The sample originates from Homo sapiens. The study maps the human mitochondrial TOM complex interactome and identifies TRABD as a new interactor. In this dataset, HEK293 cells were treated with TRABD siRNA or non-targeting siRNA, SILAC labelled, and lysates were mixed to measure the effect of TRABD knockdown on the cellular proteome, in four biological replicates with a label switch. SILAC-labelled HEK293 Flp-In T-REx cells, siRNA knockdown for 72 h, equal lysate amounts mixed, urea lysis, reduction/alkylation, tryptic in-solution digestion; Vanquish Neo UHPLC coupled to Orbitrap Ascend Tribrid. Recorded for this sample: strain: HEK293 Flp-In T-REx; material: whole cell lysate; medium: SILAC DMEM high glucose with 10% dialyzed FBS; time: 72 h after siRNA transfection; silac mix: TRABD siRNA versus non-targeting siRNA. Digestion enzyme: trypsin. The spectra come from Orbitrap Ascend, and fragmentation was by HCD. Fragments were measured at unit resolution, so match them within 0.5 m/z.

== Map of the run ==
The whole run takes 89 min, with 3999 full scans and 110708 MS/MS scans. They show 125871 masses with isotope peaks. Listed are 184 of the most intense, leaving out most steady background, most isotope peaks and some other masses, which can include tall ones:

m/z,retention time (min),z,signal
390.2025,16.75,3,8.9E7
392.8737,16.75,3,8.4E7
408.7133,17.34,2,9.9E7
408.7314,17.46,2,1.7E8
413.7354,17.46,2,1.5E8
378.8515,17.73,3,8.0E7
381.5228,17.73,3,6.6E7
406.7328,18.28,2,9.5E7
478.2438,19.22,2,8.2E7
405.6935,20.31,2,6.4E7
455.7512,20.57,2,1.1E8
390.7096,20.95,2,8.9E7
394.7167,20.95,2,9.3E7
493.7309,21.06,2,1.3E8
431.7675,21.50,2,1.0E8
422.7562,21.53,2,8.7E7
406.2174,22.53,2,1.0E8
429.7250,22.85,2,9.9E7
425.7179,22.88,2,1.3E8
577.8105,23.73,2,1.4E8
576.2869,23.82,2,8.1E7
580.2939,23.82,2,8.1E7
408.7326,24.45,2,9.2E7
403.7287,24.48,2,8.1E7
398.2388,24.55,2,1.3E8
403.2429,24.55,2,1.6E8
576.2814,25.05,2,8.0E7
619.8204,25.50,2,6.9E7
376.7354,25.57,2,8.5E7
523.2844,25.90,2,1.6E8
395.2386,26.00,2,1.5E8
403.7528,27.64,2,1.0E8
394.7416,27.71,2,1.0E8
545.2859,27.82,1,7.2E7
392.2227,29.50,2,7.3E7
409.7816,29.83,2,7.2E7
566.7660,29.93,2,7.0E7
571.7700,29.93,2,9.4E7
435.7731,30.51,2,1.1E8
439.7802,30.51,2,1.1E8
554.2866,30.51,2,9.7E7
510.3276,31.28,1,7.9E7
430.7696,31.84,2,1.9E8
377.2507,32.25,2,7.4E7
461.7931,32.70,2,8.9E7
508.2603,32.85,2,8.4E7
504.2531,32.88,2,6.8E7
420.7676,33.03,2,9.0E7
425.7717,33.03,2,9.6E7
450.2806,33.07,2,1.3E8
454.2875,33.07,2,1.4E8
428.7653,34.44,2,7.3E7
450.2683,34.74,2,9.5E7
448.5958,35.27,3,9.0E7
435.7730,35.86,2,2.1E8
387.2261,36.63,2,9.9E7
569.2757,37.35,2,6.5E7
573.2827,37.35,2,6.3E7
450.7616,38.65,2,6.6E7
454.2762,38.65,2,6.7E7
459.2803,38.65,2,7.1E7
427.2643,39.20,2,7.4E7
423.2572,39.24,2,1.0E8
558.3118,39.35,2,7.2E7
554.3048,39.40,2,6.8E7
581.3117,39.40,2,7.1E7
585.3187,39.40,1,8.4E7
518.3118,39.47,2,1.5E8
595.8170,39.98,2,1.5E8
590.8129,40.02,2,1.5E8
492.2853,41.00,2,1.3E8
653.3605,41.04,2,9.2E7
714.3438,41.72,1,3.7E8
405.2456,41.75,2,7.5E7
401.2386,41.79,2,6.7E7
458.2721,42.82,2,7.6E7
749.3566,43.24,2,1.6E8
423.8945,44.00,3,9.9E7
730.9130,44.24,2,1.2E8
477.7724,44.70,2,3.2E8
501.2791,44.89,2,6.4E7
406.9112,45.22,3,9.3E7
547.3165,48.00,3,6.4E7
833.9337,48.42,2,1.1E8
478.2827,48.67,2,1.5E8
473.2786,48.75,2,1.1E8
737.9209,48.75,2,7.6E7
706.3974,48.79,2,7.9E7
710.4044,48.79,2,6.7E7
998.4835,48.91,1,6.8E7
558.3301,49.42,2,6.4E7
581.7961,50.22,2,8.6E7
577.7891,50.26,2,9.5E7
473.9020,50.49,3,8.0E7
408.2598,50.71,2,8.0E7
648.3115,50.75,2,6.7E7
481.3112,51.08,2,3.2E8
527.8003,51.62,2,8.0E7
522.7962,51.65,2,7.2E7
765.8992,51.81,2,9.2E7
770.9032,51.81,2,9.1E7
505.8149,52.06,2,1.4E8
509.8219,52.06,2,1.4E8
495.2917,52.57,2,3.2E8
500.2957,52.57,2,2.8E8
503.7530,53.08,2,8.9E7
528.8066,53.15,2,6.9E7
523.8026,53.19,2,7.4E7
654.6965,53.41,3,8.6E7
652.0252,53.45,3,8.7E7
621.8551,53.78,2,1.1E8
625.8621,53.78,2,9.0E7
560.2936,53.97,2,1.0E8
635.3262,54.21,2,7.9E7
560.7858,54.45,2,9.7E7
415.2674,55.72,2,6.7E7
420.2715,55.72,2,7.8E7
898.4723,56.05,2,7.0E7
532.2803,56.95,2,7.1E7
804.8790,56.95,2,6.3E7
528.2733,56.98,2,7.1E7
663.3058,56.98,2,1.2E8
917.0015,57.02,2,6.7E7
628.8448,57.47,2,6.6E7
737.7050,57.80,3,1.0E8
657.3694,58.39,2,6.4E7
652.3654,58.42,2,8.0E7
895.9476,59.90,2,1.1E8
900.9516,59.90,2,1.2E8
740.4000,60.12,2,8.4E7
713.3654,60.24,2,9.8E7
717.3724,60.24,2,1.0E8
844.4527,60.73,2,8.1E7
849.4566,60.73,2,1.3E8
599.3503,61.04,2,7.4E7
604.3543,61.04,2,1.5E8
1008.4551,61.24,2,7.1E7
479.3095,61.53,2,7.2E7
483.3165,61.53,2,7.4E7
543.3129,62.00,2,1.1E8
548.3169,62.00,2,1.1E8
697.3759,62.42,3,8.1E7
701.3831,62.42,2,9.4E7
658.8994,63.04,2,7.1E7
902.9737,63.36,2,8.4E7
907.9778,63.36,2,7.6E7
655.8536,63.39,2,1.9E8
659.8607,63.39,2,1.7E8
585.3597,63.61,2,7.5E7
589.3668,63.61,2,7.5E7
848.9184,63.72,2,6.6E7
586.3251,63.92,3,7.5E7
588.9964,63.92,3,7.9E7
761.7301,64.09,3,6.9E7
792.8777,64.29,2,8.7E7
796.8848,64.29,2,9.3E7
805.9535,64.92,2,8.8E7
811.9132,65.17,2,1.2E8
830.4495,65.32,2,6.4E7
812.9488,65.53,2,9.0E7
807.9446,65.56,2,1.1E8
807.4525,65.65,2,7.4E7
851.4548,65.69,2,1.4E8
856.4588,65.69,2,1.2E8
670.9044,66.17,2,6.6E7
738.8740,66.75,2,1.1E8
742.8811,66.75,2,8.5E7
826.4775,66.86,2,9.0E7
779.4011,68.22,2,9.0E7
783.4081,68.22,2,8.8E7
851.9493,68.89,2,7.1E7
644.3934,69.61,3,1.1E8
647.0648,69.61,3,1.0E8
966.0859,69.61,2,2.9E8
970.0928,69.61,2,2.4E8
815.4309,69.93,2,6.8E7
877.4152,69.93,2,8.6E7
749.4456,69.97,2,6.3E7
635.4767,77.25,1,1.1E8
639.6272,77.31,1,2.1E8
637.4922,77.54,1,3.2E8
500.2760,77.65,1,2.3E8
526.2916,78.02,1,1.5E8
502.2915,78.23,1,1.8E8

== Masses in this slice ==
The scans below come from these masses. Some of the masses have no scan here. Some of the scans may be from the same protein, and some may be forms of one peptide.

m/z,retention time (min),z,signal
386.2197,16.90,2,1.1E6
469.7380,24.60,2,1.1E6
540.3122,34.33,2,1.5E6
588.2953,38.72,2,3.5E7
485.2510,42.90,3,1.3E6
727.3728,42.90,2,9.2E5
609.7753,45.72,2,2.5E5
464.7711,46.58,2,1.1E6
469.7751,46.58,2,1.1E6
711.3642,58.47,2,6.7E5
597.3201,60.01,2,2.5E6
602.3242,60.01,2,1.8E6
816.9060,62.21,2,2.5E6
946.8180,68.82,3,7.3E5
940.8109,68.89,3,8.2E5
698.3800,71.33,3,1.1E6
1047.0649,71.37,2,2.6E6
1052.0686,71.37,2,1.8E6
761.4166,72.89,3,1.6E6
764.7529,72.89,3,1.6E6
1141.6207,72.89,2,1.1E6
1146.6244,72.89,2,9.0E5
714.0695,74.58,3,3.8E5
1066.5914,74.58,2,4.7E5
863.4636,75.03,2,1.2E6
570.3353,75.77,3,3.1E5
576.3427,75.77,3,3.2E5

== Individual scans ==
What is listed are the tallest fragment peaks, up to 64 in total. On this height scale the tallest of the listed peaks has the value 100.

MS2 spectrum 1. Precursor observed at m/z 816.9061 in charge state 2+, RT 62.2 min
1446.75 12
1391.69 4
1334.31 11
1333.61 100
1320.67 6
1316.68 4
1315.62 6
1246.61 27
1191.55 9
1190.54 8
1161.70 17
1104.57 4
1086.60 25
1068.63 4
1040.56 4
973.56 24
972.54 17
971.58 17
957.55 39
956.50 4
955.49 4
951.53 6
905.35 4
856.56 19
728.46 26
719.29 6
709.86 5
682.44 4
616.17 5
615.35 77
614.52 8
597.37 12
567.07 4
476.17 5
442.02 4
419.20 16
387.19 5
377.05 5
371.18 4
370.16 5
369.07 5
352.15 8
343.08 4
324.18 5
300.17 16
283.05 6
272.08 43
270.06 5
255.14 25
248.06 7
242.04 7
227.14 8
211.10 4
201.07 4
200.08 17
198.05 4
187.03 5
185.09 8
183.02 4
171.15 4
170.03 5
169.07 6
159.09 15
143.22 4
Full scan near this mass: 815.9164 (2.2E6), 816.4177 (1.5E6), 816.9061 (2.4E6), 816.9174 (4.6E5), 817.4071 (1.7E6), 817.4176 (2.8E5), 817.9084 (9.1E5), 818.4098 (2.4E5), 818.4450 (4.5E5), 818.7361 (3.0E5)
Candidates, best first:
1. WLSC(+57.02)ETQLPVSFR(+10.01) (prob. 98%)
Fragment assignments: 185.09 = y1, 272.08 = a2, 300.17 = b2, 369.07 = b3-H2O, 387.19 = b3, 419.20 = y3, 597.37 = y5-H2O, 615.35 = y5, 616.17 = y5 isotope, 728.46 = y6, 856.56 = y7, 905.35 = b7, 957.55 = y8, 1068.63 = y9-H2O, 1086.60 = y9, 1246.61 = y10, 1315.62 = y11-H2O, 1333.61 = y11, 1446.75 = y12

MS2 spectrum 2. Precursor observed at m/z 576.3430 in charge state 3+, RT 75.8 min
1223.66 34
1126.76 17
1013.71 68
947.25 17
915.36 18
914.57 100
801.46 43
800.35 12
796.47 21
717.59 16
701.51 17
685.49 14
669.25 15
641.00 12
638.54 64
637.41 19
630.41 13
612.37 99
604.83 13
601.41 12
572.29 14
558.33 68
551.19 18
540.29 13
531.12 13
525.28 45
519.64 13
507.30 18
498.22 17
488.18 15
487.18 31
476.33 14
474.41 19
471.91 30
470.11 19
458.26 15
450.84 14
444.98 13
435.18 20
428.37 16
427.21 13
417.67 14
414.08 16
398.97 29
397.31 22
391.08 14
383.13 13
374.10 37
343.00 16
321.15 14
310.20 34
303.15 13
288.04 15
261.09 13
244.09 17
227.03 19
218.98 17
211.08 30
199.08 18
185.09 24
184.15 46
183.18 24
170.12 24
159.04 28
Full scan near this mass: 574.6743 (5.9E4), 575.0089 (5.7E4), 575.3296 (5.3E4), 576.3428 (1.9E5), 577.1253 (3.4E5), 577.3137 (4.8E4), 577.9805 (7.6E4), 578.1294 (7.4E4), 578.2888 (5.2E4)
Candidates, best first:
1. WGFIPLVIYLGFK(+8.01)R(+10.01) (prob. 99%)
Fragment assignments: 159.04 = Imm-W, 185.09 = y1, 244.09 = b2, 321.15 = y2, 391.08 = b3, 458.26 = y7²⁺, 507.30 = y8²⁺ or y4-H2O, 525.28 = y4, 601.41 = b5, 612.37 = y10²⁺, 630.41 = b11²⁺, 638.54 = y5, 669.25 = y11²⁺, 801.46 = y6, 914.57 = y7, 1013.71 = y8, 1126.76 = y9, 1223.66 = y10

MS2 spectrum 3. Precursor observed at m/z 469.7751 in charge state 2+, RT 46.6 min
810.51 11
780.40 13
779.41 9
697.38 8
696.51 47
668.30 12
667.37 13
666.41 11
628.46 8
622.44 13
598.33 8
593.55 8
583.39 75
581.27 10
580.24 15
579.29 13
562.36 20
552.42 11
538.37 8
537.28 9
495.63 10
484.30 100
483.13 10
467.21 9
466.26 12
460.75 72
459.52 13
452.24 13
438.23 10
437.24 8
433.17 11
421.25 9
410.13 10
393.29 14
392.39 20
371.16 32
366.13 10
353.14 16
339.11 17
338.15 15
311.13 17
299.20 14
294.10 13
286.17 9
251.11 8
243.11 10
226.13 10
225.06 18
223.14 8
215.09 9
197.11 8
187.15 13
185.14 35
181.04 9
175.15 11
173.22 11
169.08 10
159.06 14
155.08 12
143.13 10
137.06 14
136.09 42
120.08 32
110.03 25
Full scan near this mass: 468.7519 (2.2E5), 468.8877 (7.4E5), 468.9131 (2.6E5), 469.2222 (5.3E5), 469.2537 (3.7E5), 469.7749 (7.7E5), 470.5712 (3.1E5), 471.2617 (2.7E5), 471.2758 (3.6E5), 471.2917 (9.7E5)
Candidates, best first:
1. QNIVLWR(+10.01) (prob. 99%)
Fragment assignments: 159.06 = Imm-W, 185.14 = y1, 215.09 = a2, 225.06 = b2-H2O, 243.11 = b2, 338.15 = b3-H2O, 339.11 = b3-NH3, 371.16 = y2, 437.24 = b4-H2O, 438.23 = b4-NH3, 460.75 = precursor-H2O²⁺, 466.26 = y3-H2O, 484.30 = y3, 583.39 = y4, 696.51 = y5, 697.38 = y5 isotope, 810.51 = y6

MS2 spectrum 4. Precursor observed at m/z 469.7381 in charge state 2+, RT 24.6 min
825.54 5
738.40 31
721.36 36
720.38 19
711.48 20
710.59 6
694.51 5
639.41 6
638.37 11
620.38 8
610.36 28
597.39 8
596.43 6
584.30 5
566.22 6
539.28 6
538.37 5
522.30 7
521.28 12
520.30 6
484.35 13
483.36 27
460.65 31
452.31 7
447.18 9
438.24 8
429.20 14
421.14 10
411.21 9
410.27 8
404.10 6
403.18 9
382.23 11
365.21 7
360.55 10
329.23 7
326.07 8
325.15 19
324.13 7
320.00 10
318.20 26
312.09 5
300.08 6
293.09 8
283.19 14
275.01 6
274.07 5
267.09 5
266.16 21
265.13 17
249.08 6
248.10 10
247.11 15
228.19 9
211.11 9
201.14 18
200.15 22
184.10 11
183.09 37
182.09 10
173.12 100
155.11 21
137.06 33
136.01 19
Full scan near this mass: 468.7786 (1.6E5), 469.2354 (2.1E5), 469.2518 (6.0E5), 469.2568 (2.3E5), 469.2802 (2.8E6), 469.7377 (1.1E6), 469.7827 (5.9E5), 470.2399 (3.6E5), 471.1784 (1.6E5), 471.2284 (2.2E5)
Candidates, best first:
1. SLQYEYK(+8.01) (prob. 99%)
Fragment assignments: 136.01 = Imm-Y, 137.06 = y1-H2O, 155.11 = y1, 173.12 = a2, 183.09 = b2-H2O, 201.14 = b2, 312.09 = b3-NH3, 318.20 = y2, 329.23 = b3, 429.20 = y3-H2O, 447.18 = y3, 460.65 = precursor-H2O²⁺, 610.36 = y4, 720.38 = y5-H2O, 721.36 = y5-NH3, 738.40 = y5

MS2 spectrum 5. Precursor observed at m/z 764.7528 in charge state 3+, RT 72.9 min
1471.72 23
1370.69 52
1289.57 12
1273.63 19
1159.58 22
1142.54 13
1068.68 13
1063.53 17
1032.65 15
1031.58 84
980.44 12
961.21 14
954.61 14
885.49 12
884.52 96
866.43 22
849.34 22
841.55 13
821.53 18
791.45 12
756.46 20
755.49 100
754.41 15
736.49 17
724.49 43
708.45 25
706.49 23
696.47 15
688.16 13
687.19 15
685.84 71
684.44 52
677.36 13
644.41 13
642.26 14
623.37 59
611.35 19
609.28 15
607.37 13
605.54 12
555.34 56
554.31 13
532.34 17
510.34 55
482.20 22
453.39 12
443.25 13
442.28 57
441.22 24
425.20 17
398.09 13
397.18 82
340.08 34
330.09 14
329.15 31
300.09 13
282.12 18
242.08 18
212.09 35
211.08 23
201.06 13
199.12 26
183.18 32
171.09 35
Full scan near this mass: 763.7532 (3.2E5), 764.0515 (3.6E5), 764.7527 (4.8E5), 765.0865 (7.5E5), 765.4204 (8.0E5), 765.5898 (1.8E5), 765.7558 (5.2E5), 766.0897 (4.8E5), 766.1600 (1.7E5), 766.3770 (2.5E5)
Candidates, best first:
1. VVPLADIITPNQFEAELLSGR(+10.01) (prob. 99%)
Fragment assignments: 171.09 = a2, 199.12 = b2, 242.08 = y2, 329.15 = y3, 425.20 = y4-NH3, 442.28 = y4, 443.25 = y4 isotope, 510.34 = b10²⁺, 555.34 = y5, 684.44 = y6, 685.84 = y12²⁺, 708.45 = b7, 736.49 = y13²⁺, 755.49 = y7, 756.46 = y7 isotope, 821.53 = b8, 849.34 = y15²⁺, 866.43 = y8-H2O, 884.52 = y8, 885.49 = y8 isotope, 1031.58 = y9, 1032.65 = y9 isotope, 1142.54 = y10-NH3, 1159.58 = y10, 1273.63 = y11, 1370.69 = y12, 1471.72 = y13

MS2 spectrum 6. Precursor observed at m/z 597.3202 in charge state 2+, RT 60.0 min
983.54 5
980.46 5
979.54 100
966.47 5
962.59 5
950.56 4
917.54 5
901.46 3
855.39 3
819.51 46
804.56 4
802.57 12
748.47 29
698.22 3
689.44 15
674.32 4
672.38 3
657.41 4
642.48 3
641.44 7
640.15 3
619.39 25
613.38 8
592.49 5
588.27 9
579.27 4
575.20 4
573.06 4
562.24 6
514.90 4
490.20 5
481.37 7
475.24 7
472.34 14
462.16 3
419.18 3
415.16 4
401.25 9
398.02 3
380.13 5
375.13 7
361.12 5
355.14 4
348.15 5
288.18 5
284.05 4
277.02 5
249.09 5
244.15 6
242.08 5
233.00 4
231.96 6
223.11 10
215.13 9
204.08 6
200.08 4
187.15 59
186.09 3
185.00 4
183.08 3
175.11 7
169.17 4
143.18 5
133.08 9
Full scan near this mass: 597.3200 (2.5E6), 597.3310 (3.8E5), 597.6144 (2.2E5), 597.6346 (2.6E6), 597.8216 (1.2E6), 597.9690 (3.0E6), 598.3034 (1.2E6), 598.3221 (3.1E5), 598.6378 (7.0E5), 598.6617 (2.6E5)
Candidates, best first:
1. TIC(+57.02)AEFAILR (prob. 99%)
Fragment assignments: 175.11 = y1, 187.15 = a2, 215.13 = b2, 288.18 = y2, 375.13 = b3, 401.25 = y3, 472.34 = y4, 575.20 = b5, 588.27 = precursor-H2O²⁺, 619.39 = y5, 748.47 = y6, 819.51 = y7, 979.54 = y8, 980.46 = y8 isotope

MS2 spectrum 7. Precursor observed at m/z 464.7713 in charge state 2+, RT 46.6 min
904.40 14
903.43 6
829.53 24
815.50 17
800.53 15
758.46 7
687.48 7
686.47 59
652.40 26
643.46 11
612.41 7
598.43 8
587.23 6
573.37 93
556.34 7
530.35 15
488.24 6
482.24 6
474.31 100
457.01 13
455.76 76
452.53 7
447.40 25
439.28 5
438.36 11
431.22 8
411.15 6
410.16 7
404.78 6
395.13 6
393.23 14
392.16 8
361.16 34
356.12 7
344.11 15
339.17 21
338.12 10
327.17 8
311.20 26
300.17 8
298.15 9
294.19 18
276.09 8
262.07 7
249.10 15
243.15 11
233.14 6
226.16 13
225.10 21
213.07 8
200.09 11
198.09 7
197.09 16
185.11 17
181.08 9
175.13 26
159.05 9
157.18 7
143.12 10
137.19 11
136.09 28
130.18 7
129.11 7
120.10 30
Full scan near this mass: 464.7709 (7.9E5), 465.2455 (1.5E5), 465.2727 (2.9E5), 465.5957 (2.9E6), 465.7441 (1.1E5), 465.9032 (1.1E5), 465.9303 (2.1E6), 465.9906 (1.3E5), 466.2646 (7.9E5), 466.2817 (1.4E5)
Compared with scan 3, this peptide measures about 10.01 Da lighter. Recurring here: that scan's b2. Moved by the same mass: that scan's y1 to 175.13, y2 to 361.16, y3 to 474.31, y4 to 573.37, y5 to 686.47.
Candidates, best first:
1. QNIVLWR (prob. 99%)
Fragment assignments: 157.18 = y1-H2O, 159.05 = Imm-W, 175.13 = y1, 225.10 = b2-H2O, 243.15 = b2, 338.12 = b3-H2O, 339.17 = b3-NH3, 356.12 = b3, 361.16 = y2, 438.36 = b4-NH3, 455.76 = precursor-H2O²⁺, 474.31 = y3, 556.34 = y4-NH3, 573.37 = y4, 686.47 = y5, 687.48 = y5 isotope, 800.53 = y6

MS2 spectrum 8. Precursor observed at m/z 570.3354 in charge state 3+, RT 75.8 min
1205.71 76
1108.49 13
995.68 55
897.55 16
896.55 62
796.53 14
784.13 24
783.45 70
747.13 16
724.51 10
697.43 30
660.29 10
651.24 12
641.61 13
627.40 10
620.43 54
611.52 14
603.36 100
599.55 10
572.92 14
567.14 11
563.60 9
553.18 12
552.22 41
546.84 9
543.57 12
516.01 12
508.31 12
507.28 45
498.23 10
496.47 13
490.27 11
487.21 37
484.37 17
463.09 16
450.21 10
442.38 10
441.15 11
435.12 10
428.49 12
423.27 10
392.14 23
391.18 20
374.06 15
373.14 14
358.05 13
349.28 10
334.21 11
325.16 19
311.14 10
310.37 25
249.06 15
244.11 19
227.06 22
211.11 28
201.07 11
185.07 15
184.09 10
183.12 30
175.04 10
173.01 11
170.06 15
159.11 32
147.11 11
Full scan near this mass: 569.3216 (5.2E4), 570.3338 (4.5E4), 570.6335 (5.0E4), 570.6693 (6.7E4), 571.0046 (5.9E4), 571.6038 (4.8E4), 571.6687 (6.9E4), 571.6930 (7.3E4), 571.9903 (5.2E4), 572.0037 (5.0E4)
Compared with scan 2, the neutral mass is about 18.02 Da lighter. The peaks in common include that scan's b2 and b3. Moved by the same mass: scan 2's y4 to 507.28, y5 to 620.43, y6 to 783.45, y7 to 896.55, y8 to 995.68.
Candidates, best first:
1. WGFIPLVIYLGFKR (prob. 99%)
Fragment assignments: 159.11 = Imm-W, 175.04 = y1, 244.11 = b2, 373.14 = b3-H2O, 391.18 = b3, 450.21 = y3, 490.27 = y4-NH3, 498.23 = y8²⁺, 507.28 = y4, 508.31 = y4 isotope, 603.36 = y10²⁺, 620.43 = y5, 783.45 = y6, 896.55 = y7, 897.55 = y7 isotope, 995.68 = y8, 1205.71 = y10

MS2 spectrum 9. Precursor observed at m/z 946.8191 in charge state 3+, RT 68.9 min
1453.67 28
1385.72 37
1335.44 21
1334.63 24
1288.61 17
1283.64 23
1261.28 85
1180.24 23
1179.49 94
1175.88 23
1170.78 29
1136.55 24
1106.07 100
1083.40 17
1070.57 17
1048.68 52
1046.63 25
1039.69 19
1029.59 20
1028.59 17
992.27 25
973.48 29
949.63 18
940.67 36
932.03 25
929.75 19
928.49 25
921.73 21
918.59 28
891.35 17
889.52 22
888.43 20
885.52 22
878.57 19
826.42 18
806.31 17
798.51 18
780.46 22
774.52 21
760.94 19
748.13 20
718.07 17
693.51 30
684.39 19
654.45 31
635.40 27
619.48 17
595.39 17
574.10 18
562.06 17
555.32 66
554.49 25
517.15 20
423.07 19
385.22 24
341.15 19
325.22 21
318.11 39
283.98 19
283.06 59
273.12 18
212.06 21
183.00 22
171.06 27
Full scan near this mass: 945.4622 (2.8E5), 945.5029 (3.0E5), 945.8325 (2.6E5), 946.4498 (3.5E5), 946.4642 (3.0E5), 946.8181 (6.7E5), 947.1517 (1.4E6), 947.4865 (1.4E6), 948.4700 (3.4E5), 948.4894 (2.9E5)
Candidates, best first:
1. GLFYFDNSFR(+10.01)PVPLEQTYVGITEK(+8.01) (prob. 99%)
Fragment assignments: 171.06 = b2, 318.11 = b3, 385.22 = y3, 555.32 = y5, 654.45 = y6, 684.39 = y12-H2O²⁺, 693.51 = y12²⁺, 888.43 = b15-NH3²⁺ or b15-H2O²⁺, 918.59 = y8, 940.67 = precursor-H2O³⁺, 1028.59 = y9-H2O, 1039.69 = y18-H2O²⁺, 1046.63 = y9, 1048.68 = y18²⁺, 1106.07 = y19²⁺, 1170.78 = y20-H2O²⁺ or b20²⁺, 1179.49 = y20²⁺, 1261.28 = y21²⁺, 1288.61 = y11, 1334.63 = y22²⁺, 1385.72 = y12, 1453.67 = b12

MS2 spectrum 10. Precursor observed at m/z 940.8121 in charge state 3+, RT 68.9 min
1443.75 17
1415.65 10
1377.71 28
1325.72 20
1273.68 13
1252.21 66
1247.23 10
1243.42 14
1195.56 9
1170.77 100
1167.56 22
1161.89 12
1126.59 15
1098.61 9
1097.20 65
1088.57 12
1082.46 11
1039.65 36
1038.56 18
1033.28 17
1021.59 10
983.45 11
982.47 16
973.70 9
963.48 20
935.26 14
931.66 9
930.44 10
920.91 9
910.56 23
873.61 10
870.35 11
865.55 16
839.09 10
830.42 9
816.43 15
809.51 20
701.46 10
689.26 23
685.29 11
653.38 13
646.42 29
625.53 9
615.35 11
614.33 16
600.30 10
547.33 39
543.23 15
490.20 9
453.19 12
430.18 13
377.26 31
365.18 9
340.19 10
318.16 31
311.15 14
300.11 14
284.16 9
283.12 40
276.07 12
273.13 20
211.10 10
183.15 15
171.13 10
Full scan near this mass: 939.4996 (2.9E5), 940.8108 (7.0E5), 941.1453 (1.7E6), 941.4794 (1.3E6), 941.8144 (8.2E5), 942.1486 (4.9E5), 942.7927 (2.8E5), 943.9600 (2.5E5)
Relative to scan 9, this peptide measures about 18.02 Da lighter. Recurring here: that scan's b2 and b3. Moved by the same mass, divided by the ion's charge: that scan's y18²⁺ to 1039.65, y19²⁺ to 1097.20, y20²⁺ to 1170.77, y21²⁺ to 1252.21, y22²⁺ to 1325.72.
Candidates, best first:
1. GLFYFDNSFRPVPLEQTYVGITEK (prob. 99%)
Fragment assignments: 171.13 = b2, 276.07 = y2, 300.11 = b3-H2O, 318.16 = b3, 377.26 = y3, 490.20 = y4, 547.33 = y5, 600.30 = a5, 646.42 = y6, 689.26 = y12²⁺, 809.51 = y7, 865.55 = y15²⁺, 910.56 = y8, 973.70 = y17-H2O²⁺, 982.47 = y17²⁺, 1021.59 = y9-NH3, 1038.56 = y9, 1039.65 = y18²⁺, 1097.20 = y19²⁺, 1167.56 = y10, 1170.77 = y20²⁺, 1252.21 = y21²⁺, 1325.72 = y22²⁺, 1377.71 = y12, 1443.75 = b12

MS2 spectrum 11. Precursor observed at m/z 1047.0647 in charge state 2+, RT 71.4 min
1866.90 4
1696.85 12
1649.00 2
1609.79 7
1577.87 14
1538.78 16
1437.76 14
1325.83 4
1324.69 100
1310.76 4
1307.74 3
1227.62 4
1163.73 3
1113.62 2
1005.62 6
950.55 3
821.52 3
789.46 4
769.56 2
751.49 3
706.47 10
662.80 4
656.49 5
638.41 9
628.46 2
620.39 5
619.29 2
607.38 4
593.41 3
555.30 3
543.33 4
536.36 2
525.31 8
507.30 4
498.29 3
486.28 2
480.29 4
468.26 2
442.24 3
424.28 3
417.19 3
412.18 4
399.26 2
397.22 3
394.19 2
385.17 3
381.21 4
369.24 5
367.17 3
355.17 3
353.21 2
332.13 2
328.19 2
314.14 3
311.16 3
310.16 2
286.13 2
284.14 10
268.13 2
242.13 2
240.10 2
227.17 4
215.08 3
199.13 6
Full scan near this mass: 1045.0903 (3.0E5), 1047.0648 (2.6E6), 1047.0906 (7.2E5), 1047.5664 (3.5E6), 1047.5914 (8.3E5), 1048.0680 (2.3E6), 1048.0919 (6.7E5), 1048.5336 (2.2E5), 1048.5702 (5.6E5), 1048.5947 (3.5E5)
Candidates, best first:
1. LIGLSATLPNYEDVATFLR (prob. 99%)
Fragment assignments: 199.13 = a2, 227.17 = b2, 284.14 = b3, 369.24 = a4, 397.22 = b4, 417.19 = y3-H2O, 536.36 = y4, 555.30 = b6, 607.38 = y5, 638.41 = b7-H2O, 656.49 = b7, 662.80 = y11²⁺, 706.47 = y6, 751.49 = b8-H2O, 769.56 = b8, 821.52 = y7, 950.55 = y8, 1113.62 = y9, 1227.62 = y10, 1307.74 = y11-NH3, 1324.69 = y11, 1325.83 = y11 isotope, 1437.76 = y12, 1538.78 = y13, 1609.79 = y14, 1696.85 = y15, 1866.90 = y17

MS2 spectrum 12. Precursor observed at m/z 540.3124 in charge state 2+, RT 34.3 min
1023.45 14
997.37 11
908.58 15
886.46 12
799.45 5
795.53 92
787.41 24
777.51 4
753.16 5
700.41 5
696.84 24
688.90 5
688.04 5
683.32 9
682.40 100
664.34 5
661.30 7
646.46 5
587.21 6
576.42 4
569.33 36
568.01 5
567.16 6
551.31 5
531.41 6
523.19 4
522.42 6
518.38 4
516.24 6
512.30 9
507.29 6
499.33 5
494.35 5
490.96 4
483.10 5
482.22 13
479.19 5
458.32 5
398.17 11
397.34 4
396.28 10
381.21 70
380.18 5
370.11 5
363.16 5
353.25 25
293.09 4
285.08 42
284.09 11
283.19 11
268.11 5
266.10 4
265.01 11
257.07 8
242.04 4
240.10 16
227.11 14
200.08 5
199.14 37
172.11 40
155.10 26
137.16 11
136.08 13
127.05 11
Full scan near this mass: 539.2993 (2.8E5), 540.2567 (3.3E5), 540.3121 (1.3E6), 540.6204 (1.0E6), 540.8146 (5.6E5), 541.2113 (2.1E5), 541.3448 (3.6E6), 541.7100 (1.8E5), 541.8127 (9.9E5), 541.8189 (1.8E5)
Candidates, best first:
1. GNIIISTPEK(+8.01) (prob. 99%)
Fragment assignments: 155.10 = y1, 172.11 = b2, 257.07 = a3, 268.11 = b3-NH3, 285.08 = b3, 363.16 = y3-H2O, 380.18 = b4-H2O, 381.21 = y3, 398.17 = b4, 482.22 = y4, 483.10 = y4 isotope, 494.35 = b5-NH3, 512.30 = y9²⁺, 531.41 = precursor-H2O²⁺, 551.31 = y5-H2O, 569.33 = y5, 664.34 = y6-H2O, 682.40 = y6, 683.32 = y6 isotope, 777.51 = y7-H2O, 795.53 = y7, 908.58 = y8

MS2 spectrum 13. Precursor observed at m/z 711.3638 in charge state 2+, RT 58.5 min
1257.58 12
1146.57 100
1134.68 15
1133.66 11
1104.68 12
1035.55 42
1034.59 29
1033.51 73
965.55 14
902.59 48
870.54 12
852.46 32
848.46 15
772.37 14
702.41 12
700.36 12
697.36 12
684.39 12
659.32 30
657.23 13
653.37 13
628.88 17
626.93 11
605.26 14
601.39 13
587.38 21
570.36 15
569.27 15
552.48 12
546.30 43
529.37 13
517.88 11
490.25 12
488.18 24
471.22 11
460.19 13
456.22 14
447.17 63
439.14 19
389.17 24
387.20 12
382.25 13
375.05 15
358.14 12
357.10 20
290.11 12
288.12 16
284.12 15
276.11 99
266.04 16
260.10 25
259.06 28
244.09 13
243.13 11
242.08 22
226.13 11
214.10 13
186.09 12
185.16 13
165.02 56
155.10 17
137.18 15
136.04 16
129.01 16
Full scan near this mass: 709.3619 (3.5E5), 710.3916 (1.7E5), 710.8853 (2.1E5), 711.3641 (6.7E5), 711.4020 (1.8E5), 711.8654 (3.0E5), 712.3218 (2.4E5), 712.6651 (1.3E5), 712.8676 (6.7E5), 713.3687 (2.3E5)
Candidates, best first:
1. FQIMNEIVYEK(+8.01) (prob. 99%)
Fragment assignments: 136.04 = Imm-Y, 155.10 = y1, 259.06 = b2-NH3, 276.11 = b2, 284.12 = y2, 389.17 = b3, 447.17 = y3, 546.30 = y4, 659.32 = y5, 702.41 = precursor-H2O²⁺, 848.46 = a7, 902.59 = y7, 1033.51 = y8, 1034.59 = y8 isotope, 1146.57 = y9, 1257.58 = y10-NH3

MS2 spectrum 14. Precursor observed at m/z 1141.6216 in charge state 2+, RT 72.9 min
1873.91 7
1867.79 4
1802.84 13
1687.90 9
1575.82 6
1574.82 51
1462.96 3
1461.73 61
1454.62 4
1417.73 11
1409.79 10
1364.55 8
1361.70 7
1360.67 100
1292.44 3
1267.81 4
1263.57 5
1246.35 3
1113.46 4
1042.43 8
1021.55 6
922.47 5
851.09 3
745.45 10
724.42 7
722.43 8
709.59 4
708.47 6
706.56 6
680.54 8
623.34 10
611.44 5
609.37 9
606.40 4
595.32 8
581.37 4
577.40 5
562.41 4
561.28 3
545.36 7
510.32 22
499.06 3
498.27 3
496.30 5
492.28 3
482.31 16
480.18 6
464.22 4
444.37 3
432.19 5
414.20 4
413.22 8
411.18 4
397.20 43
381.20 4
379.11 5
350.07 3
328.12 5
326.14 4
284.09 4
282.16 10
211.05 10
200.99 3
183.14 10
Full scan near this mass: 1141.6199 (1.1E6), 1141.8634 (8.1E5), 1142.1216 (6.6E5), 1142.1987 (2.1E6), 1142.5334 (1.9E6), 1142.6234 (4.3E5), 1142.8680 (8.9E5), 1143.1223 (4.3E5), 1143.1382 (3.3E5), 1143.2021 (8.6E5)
Compared with scan 5, the neutral mass is about 10.01 Da lighter. Recurring here: scan 5's b7. Shifted by that mass: scan 5's y4 to 432.19, y5 to 545.36, y7 to 745.45, y9 to 1021.55, y11 to 1263.57.
Candidates, best first:
1. VVPLADIITPNQFEAELLSGR (prob. 99%)
Fragment assignments: 381.20 = a4, 432.19 = y4, 480.18 = b5, 545.36 = y5, 577.40 = b6-H2O, 595.32 = b6, 623.34 = y11-H2O²⁺, 708.47 = b7, 722.43 = y13-H2O²⁺, 745.45 = y7, 922.47 = b9, 1021.55 = y9, 1042.43 = y19²⁺, 1263.57 = y11, 1360.67 = y12, 1361.70 = y12 isotope, 1461.73 = y13, 1574.82 = y14, 1575.82 = y14 isotope, 1687.90 = y15, 1802.84 = y16, 1873.91 = y17

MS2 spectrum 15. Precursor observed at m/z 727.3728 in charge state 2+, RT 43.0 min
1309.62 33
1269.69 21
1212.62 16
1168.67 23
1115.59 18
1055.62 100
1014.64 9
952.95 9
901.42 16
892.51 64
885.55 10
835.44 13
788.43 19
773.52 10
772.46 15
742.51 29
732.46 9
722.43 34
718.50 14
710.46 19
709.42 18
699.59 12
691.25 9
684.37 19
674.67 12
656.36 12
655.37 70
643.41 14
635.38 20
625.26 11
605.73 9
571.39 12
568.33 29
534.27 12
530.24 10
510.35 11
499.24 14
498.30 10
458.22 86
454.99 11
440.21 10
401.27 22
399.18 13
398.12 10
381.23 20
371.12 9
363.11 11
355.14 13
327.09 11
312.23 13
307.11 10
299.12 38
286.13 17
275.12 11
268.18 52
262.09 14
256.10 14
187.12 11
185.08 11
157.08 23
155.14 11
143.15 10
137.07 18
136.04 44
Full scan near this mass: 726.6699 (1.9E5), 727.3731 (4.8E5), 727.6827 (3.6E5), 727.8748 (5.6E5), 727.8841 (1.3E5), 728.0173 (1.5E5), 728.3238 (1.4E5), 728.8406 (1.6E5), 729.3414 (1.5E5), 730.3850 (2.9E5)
Candidates, best first:
1. SPTLYGISHDDLK(+8.01) (prob. 99%)
Fragment assignments: 136.04 = Imm-Y, 155.14 = y1, 157.08 = a2, 185.08 = b2, 268.18 = y2 or b3-H2O, 286.13 = b3, 381.23 = b4-H2O, 399.18 = b4, 498.30 = y4, 534.27 = a5, 635.38 = y5, 718.50 = precursor-H2O²⁺, 722.43 = y6, 732.46 = b7, 835.44 = y7, 892.51 = y8, 1055.62 = y9, 1168.67 = y10, 1269.69 = y11

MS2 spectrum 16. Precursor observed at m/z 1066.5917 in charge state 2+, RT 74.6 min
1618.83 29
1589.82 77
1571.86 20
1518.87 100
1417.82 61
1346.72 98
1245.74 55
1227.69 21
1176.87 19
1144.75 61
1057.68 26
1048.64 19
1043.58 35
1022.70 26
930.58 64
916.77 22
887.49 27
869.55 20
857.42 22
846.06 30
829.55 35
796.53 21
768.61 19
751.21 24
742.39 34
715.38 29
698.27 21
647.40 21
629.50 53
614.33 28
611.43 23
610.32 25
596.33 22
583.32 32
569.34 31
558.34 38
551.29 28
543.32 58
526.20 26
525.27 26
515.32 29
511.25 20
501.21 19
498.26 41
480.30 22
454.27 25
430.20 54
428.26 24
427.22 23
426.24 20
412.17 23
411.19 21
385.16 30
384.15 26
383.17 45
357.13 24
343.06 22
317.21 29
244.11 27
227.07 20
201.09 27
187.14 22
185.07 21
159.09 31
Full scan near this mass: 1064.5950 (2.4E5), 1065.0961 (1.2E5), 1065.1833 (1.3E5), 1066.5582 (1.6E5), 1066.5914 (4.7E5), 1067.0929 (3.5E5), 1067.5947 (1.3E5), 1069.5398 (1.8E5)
Candidates, best first:
1. SVENLATATTTLTSLAQLLGK (prob. 95%)
Fragment assignments: 159.09 = a2, 187.14 = b2, 317.21 = y3, 412.17 = b4-H2O, 430.20 = b4 or y4, 515.32 = a5, 525.27 = b5-H2O, 543.32 = b5, 558.34 = y5, 596.33 = b6-H2O, 614.33 = b6, 629.50 = y6, 698.27 = b7-NH3, 715.38 = b7, 742.39 = y7, 829.55 = y8, 869.55 = b9-H2O, 887.49 = b9, 930.58 = y9, 1043.58 = y10, 1057.68 = precursor-H2O²⁺, 1144.75 = y11, 1227.69 = y12-H2O, 1245.74 = y12, 1346.72 = y13, 1417.82 = y14, 1518.87 = y15, 1571.86 = y16-H2O, 1589.82 = y16

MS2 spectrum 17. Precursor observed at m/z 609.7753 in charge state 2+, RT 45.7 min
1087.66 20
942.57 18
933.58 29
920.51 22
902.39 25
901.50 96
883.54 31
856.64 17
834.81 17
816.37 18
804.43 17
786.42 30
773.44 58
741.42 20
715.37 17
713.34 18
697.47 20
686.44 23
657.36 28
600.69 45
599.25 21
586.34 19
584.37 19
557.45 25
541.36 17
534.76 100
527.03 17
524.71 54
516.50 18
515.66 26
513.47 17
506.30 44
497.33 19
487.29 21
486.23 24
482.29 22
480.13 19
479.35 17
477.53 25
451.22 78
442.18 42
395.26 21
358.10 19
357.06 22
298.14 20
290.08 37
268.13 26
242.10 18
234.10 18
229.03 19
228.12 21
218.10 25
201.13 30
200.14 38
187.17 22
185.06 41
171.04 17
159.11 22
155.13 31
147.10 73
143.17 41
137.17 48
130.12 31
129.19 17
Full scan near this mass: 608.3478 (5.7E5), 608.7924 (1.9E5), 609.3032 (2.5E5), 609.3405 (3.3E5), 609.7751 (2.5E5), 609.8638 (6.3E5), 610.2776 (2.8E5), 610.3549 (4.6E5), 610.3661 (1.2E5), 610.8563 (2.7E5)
Candidates, best first:
1. MWQSMC(+57.02)PLR(+10.01) (prob. 99%)
Fragment assignments: 159.11 = Imm-W, 185.06 = y1, 290.08 = a2, 298.14 = y2, 395.26 = y3, 451.22 = y7²⁺, 600.69 = precursor-H2O²⁺, 686.44 = y5, 773.44 = y6, 901.50 = y7, 902.39 = y7 isotope, 1087.66 = y8

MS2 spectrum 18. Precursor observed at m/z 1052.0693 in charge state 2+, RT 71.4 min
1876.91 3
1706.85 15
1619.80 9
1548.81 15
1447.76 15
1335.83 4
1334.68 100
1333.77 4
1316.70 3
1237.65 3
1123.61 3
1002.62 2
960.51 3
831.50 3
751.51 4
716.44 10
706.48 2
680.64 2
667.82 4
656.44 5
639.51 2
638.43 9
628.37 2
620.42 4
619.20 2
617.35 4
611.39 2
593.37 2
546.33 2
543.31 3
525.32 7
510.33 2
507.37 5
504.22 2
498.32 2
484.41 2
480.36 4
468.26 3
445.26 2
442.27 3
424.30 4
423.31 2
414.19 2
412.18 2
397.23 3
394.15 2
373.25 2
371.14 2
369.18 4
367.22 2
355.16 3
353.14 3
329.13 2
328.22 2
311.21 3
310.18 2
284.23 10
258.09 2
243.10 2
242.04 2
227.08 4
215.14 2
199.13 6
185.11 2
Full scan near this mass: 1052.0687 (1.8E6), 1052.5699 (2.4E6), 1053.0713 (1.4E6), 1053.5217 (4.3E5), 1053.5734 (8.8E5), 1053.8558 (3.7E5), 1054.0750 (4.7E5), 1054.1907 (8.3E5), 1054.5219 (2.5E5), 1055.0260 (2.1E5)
Compared with scan 11, this peptide measures about 10.01 Da heavier. Shared peaks include scan 11's b2, b3, b4 and b7. Shifted by that mass: scan 11's y4 to 546.33, y5 to 617.35, y6 to 716.44, y7 to 831.50, y8 to 960.51.
Candidates, best first:
1. LIGLSATLPNYEDVATFLR(+10.01) (prob. 99%)
Fragment assignments: 185.11 = y1, 199.13 = a2, 227.08 = b2, 284.23 = b3, 369.18 = a4, 397.23 = b4, 445.26 = y3, 484.41 = b5, 546.33 = y4, 617.35 = y5, 628.37 = a7, 638.43 = b7-H2O, 639.51 = b7-H2O isotope, 656.44 = b7, 667.82 = y11²⁺, 716.44 = y6, 751.51 = b8-H2O, 831.50 = y7, 960.51 = y8, 1123.61 = y9, 1237.65 = y10, 1316.70 = y11-H2O, 1334.68 = y11, 1335.83 = y11 isotope, 1447.76 = y12, 1548.81 = y13, 1619.80 = y14, 1706.85 = y15, 1876.91 = y17

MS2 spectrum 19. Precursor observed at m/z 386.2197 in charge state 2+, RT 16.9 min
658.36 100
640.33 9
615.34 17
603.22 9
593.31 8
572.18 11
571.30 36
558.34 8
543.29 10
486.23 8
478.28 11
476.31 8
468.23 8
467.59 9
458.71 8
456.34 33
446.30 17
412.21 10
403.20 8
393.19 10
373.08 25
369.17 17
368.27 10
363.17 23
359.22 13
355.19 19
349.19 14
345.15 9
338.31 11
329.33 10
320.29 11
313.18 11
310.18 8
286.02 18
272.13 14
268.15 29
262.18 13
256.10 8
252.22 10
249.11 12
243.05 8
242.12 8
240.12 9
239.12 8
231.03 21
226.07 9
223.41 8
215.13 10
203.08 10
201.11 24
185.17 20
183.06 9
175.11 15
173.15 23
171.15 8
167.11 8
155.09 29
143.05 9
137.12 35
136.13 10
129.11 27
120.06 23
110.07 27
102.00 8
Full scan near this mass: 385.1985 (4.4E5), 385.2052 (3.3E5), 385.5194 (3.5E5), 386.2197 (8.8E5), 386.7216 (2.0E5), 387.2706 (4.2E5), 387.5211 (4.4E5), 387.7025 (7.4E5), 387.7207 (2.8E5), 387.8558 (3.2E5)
Candidates, best first:
1. LSDSTLK(+8.01) (prob. 99%)
Fragment assignments: 137.12 = y1-H2O, 155.09 = y1, 173.15 = a2, 183.06 = b2-H2O, 201.11 = b2, 268.15 = y2, 369.17 = y3, 403.20 = b4, 456.34 = y4, 486.23 = b5-H2O, 571.30 = y5, 572.18 = y5 isotope, 640.33 = y6-H2O, 658.36 = y6

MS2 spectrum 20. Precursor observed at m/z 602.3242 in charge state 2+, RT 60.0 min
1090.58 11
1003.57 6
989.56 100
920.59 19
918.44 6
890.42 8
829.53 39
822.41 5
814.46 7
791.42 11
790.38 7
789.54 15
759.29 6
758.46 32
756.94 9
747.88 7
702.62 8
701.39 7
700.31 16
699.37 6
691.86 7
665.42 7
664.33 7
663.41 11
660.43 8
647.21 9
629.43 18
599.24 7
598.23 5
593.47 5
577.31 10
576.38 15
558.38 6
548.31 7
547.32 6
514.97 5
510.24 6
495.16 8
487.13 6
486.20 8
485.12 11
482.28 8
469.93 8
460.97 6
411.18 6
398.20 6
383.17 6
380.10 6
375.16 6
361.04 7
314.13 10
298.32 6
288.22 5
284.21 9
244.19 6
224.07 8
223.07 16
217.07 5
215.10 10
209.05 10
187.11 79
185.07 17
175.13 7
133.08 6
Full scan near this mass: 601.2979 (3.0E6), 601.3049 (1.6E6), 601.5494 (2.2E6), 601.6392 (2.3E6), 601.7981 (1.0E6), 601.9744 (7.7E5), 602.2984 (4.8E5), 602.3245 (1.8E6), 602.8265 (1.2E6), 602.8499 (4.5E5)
Compared with scan 6, this peptide measures about 10.01 Da heavier. Recurring here: scan 6's b2 and b3. Shifted by that mass: that scan's y1 to 185.07, y2 to 298.32, y3 to 411.18, y4 to 482.28, y5 to 629.43.
Candidates, best first:
1. TIC(+57.02)AEFAILR(+10.01) (prob. 99%)
Fragment assignments: 185.07 = y1, 187.11 = a2, 215.10 = b2, 298.32 = y2, 375.16 = b3, 411.18 = y3, 482.28 = y4, 547.32 = a5, 593.47 = precursor-H2O²⁺, 629.43 = y5, 758.46 = y6, 759.29 = y6 isotope, 829.53 = y7, 989.56 = y8

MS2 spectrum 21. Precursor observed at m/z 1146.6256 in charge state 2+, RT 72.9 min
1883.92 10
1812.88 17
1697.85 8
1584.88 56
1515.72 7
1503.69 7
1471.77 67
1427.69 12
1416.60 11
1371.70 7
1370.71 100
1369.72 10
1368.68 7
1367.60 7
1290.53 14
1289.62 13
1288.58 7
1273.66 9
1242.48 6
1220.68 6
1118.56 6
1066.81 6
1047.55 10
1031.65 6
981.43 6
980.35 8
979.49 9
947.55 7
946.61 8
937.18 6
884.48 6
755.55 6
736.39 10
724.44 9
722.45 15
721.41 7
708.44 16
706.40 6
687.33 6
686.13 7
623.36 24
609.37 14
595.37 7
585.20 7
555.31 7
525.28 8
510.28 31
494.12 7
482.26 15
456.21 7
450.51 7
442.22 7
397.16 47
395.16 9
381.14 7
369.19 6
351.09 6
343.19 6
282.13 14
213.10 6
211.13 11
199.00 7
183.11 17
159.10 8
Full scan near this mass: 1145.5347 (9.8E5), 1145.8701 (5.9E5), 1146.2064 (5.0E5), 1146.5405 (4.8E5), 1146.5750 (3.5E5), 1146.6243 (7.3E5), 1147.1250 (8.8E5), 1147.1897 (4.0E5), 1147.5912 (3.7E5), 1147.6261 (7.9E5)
Same neutral mass as scan 5, in a different charge state and at about the same time. The peaks in common include scan 5's y7, y8, y9, y11, y12, y12²⁺, y13 and y13²⁺.
Candidates, best first:
1. VVPLADIITPNQFEAELLSGR(+10.01) (prob. 99%)
Fragment assignments: 442.22 = y4, 555.31 = y5, 595.37 = b6, 686.13 = y12²⁺, 708.44 = b7, 736.39 = y13²⁺, 755.55 = y7, 884.48 = y8, 1031.65 = y9, 1047.55 = y19²⁺, 1273.66 = y11, 1370.71 = y12, 1371.70 = y12 isotope, 1471.77 = y13, 1584.88 = y14, 1697.85 = y15, 1812.88 = y16, 1883.92 = y17

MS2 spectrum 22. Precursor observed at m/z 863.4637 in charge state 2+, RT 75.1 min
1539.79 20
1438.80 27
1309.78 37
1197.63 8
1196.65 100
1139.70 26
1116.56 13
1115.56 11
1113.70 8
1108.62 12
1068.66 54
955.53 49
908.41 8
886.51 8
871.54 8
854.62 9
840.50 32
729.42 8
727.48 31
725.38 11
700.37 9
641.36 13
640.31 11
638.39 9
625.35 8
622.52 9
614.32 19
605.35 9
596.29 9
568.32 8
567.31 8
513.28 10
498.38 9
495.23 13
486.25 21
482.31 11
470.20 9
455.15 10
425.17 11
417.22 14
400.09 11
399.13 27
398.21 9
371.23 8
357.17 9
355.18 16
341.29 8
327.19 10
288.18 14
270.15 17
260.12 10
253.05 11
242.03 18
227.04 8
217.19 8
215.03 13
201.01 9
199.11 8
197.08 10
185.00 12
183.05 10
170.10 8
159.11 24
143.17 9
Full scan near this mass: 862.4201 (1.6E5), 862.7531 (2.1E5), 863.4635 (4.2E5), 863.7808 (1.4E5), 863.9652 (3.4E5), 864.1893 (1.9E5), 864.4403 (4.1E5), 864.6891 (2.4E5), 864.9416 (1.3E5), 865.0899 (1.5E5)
Candidates, best first:
1. WTELGALDILQMLGR(+10.01) (prob. 99%)
Fragment assignments: 185.00 = y1, 242.03 = y2, 260.12 = a2, 270.15 = b2-H2O, 288.18 = b2, 355.18 = y3, 399.13 = b3-H2O, 417.22 = b3, 486.25 = y4, 596.29 = y5-H2O, 614.32 = y5, 640.31 = b6-H2O, 727.48 = y6, 840.50 = y7, 854.62 = precursor-H2O²⁺, 886.51 = b8, 955.53 = y8, 1068.66 = y9, 1139.70 = y10, 1196.65 = y11, 1197.63 = y11 isotope, 1309.78 = y12, 1438.80 = y13, 1539.79 = y14

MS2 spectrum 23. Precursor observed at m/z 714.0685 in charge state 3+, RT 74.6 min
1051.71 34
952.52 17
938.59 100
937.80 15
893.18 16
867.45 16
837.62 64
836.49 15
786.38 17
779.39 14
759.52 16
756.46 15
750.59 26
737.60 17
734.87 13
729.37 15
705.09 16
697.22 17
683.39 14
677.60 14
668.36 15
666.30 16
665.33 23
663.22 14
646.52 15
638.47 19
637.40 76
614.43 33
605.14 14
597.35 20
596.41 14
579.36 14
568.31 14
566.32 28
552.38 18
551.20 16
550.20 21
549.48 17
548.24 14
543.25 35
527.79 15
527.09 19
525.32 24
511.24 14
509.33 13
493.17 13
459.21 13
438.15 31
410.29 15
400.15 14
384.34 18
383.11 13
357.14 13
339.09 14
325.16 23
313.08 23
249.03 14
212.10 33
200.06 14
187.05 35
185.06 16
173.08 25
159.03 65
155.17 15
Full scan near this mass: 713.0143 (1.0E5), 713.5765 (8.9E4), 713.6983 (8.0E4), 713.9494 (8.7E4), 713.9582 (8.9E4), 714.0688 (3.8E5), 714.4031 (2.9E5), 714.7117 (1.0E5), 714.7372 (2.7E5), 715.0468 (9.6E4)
Against scan 16, this peptide measures about 8.01 Da heavier. Recurring here: that scan's b2, b5 and b6. Moved by the same mass: scan 16's y3 to 325.16, y5 to 566.32, y6 to 637.40, y7 to 750.59, y8 to 837.62.
Candidates, best first:
1. SVENLATATTTLTSLAQLLGK(+8.01) (prob. 99%)
Fragment assignments: 155.17 = y1, 159.03 = a2, 187.05 = b2, 212.10 = y2, 325.16 = y3, 438.15 = y4, 543.25 = b5, 566.32 = y5, 614.43 = b6, 637.40 = y6, 638.47 = y6 isotope, 750.59 = y7, 786.38 = b8, 837.62 = y8, 938.59 = y9, 1051.71 = y10

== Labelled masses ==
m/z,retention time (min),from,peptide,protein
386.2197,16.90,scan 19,LSDSTLK(+8.01),SNRNP200 (or a close relative)
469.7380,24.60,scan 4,SLQYEYK(+8.01),SNRNP200
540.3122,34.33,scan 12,GNIIISTPEK(+8.01),SNRNP200
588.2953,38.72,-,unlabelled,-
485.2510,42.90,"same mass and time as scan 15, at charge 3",SPTLYGISHDDLK(+8.01),SNRNP200
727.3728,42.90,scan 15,SPTLYGISHDDLK(+8.01),SNRNP200
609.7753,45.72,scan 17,MWQSMC(+57.02)PLR(+10.01),SNRNP200
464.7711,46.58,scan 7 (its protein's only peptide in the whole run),QNIVLWR,VMP1 (rests on one peptide)
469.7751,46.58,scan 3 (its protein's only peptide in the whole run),QNIVLWR(+10.01),VMP1 (rests on one peptide)
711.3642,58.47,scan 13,FQIMNEIVYEK(+8.01),SNRNP200
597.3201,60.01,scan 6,TIC(+57.02)AEFAILR,SNRNP200
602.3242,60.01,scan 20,TIC(+57.02)AEFAILR(+10.01),SNRNP200
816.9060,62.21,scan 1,WLSC(+57.02)ETQLPVSFR(+10.01),SNRNP200
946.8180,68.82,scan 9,GLFYFDNSFR(+10.01)PVPLEQTYVGITEK(+8.01),SNRNP200
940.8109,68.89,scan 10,GLFYFDNSFRPVPLEQTYVGITEK,SNRNP200
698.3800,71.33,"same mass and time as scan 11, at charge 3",LIGLSATLPNYEDVATFLR,SNRNP200
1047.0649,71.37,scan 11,LIGLSATLPNYEDVATFLR,SNRNP200
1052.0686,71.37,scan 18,LIGLSATLPNYEDVATFLR(+10.01),SNRNP200
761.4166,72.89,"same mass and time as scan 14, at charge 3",VVPLADIITPNQFEAELLSGR,PDXK
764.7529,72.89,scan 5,VVPLADIITPNQFEAELLSGR(+10.01),PDXK
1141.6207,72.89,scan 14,VVPLADIITPNQFEAELLSGR,PDXK
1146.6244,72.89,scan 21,VVPLADIITPNQFEAELLSGR(+10.01),PDXK
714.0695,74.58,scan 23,SVENLATATTTLTSLAQLLGK(+8.01),PIGS
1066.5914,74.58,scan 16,SVENLATATTTLTSLAQLLGK,PIGS
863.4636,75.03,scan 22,WTELGALDILQMLGR(+10.01),SNRNP200
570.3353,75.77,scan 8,WGFIPLVIYLGFKR,TOMM7
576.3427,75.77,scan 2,WGFIPLVIYLGFK(+8.01)R(+10.01),TOMM7

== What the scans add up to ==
- Scans 1, 4, 6, 9, 10, 11, 12, 13, 15, 17, 18, 19, 20 and 22: 11 peptides of U5 small nuclear ribonucleoprotein 200 kDa helicase (SNRNP200, O75643). These scans cover residues 8-14, 648-666, 672-695, 701-711, 841-855, 932-944, 1122-1130, 1275-1287, 1357-1366, 1422-1431 and 1604-1610 of its 2136 residues. 1 of the peptides could also come from a close relative.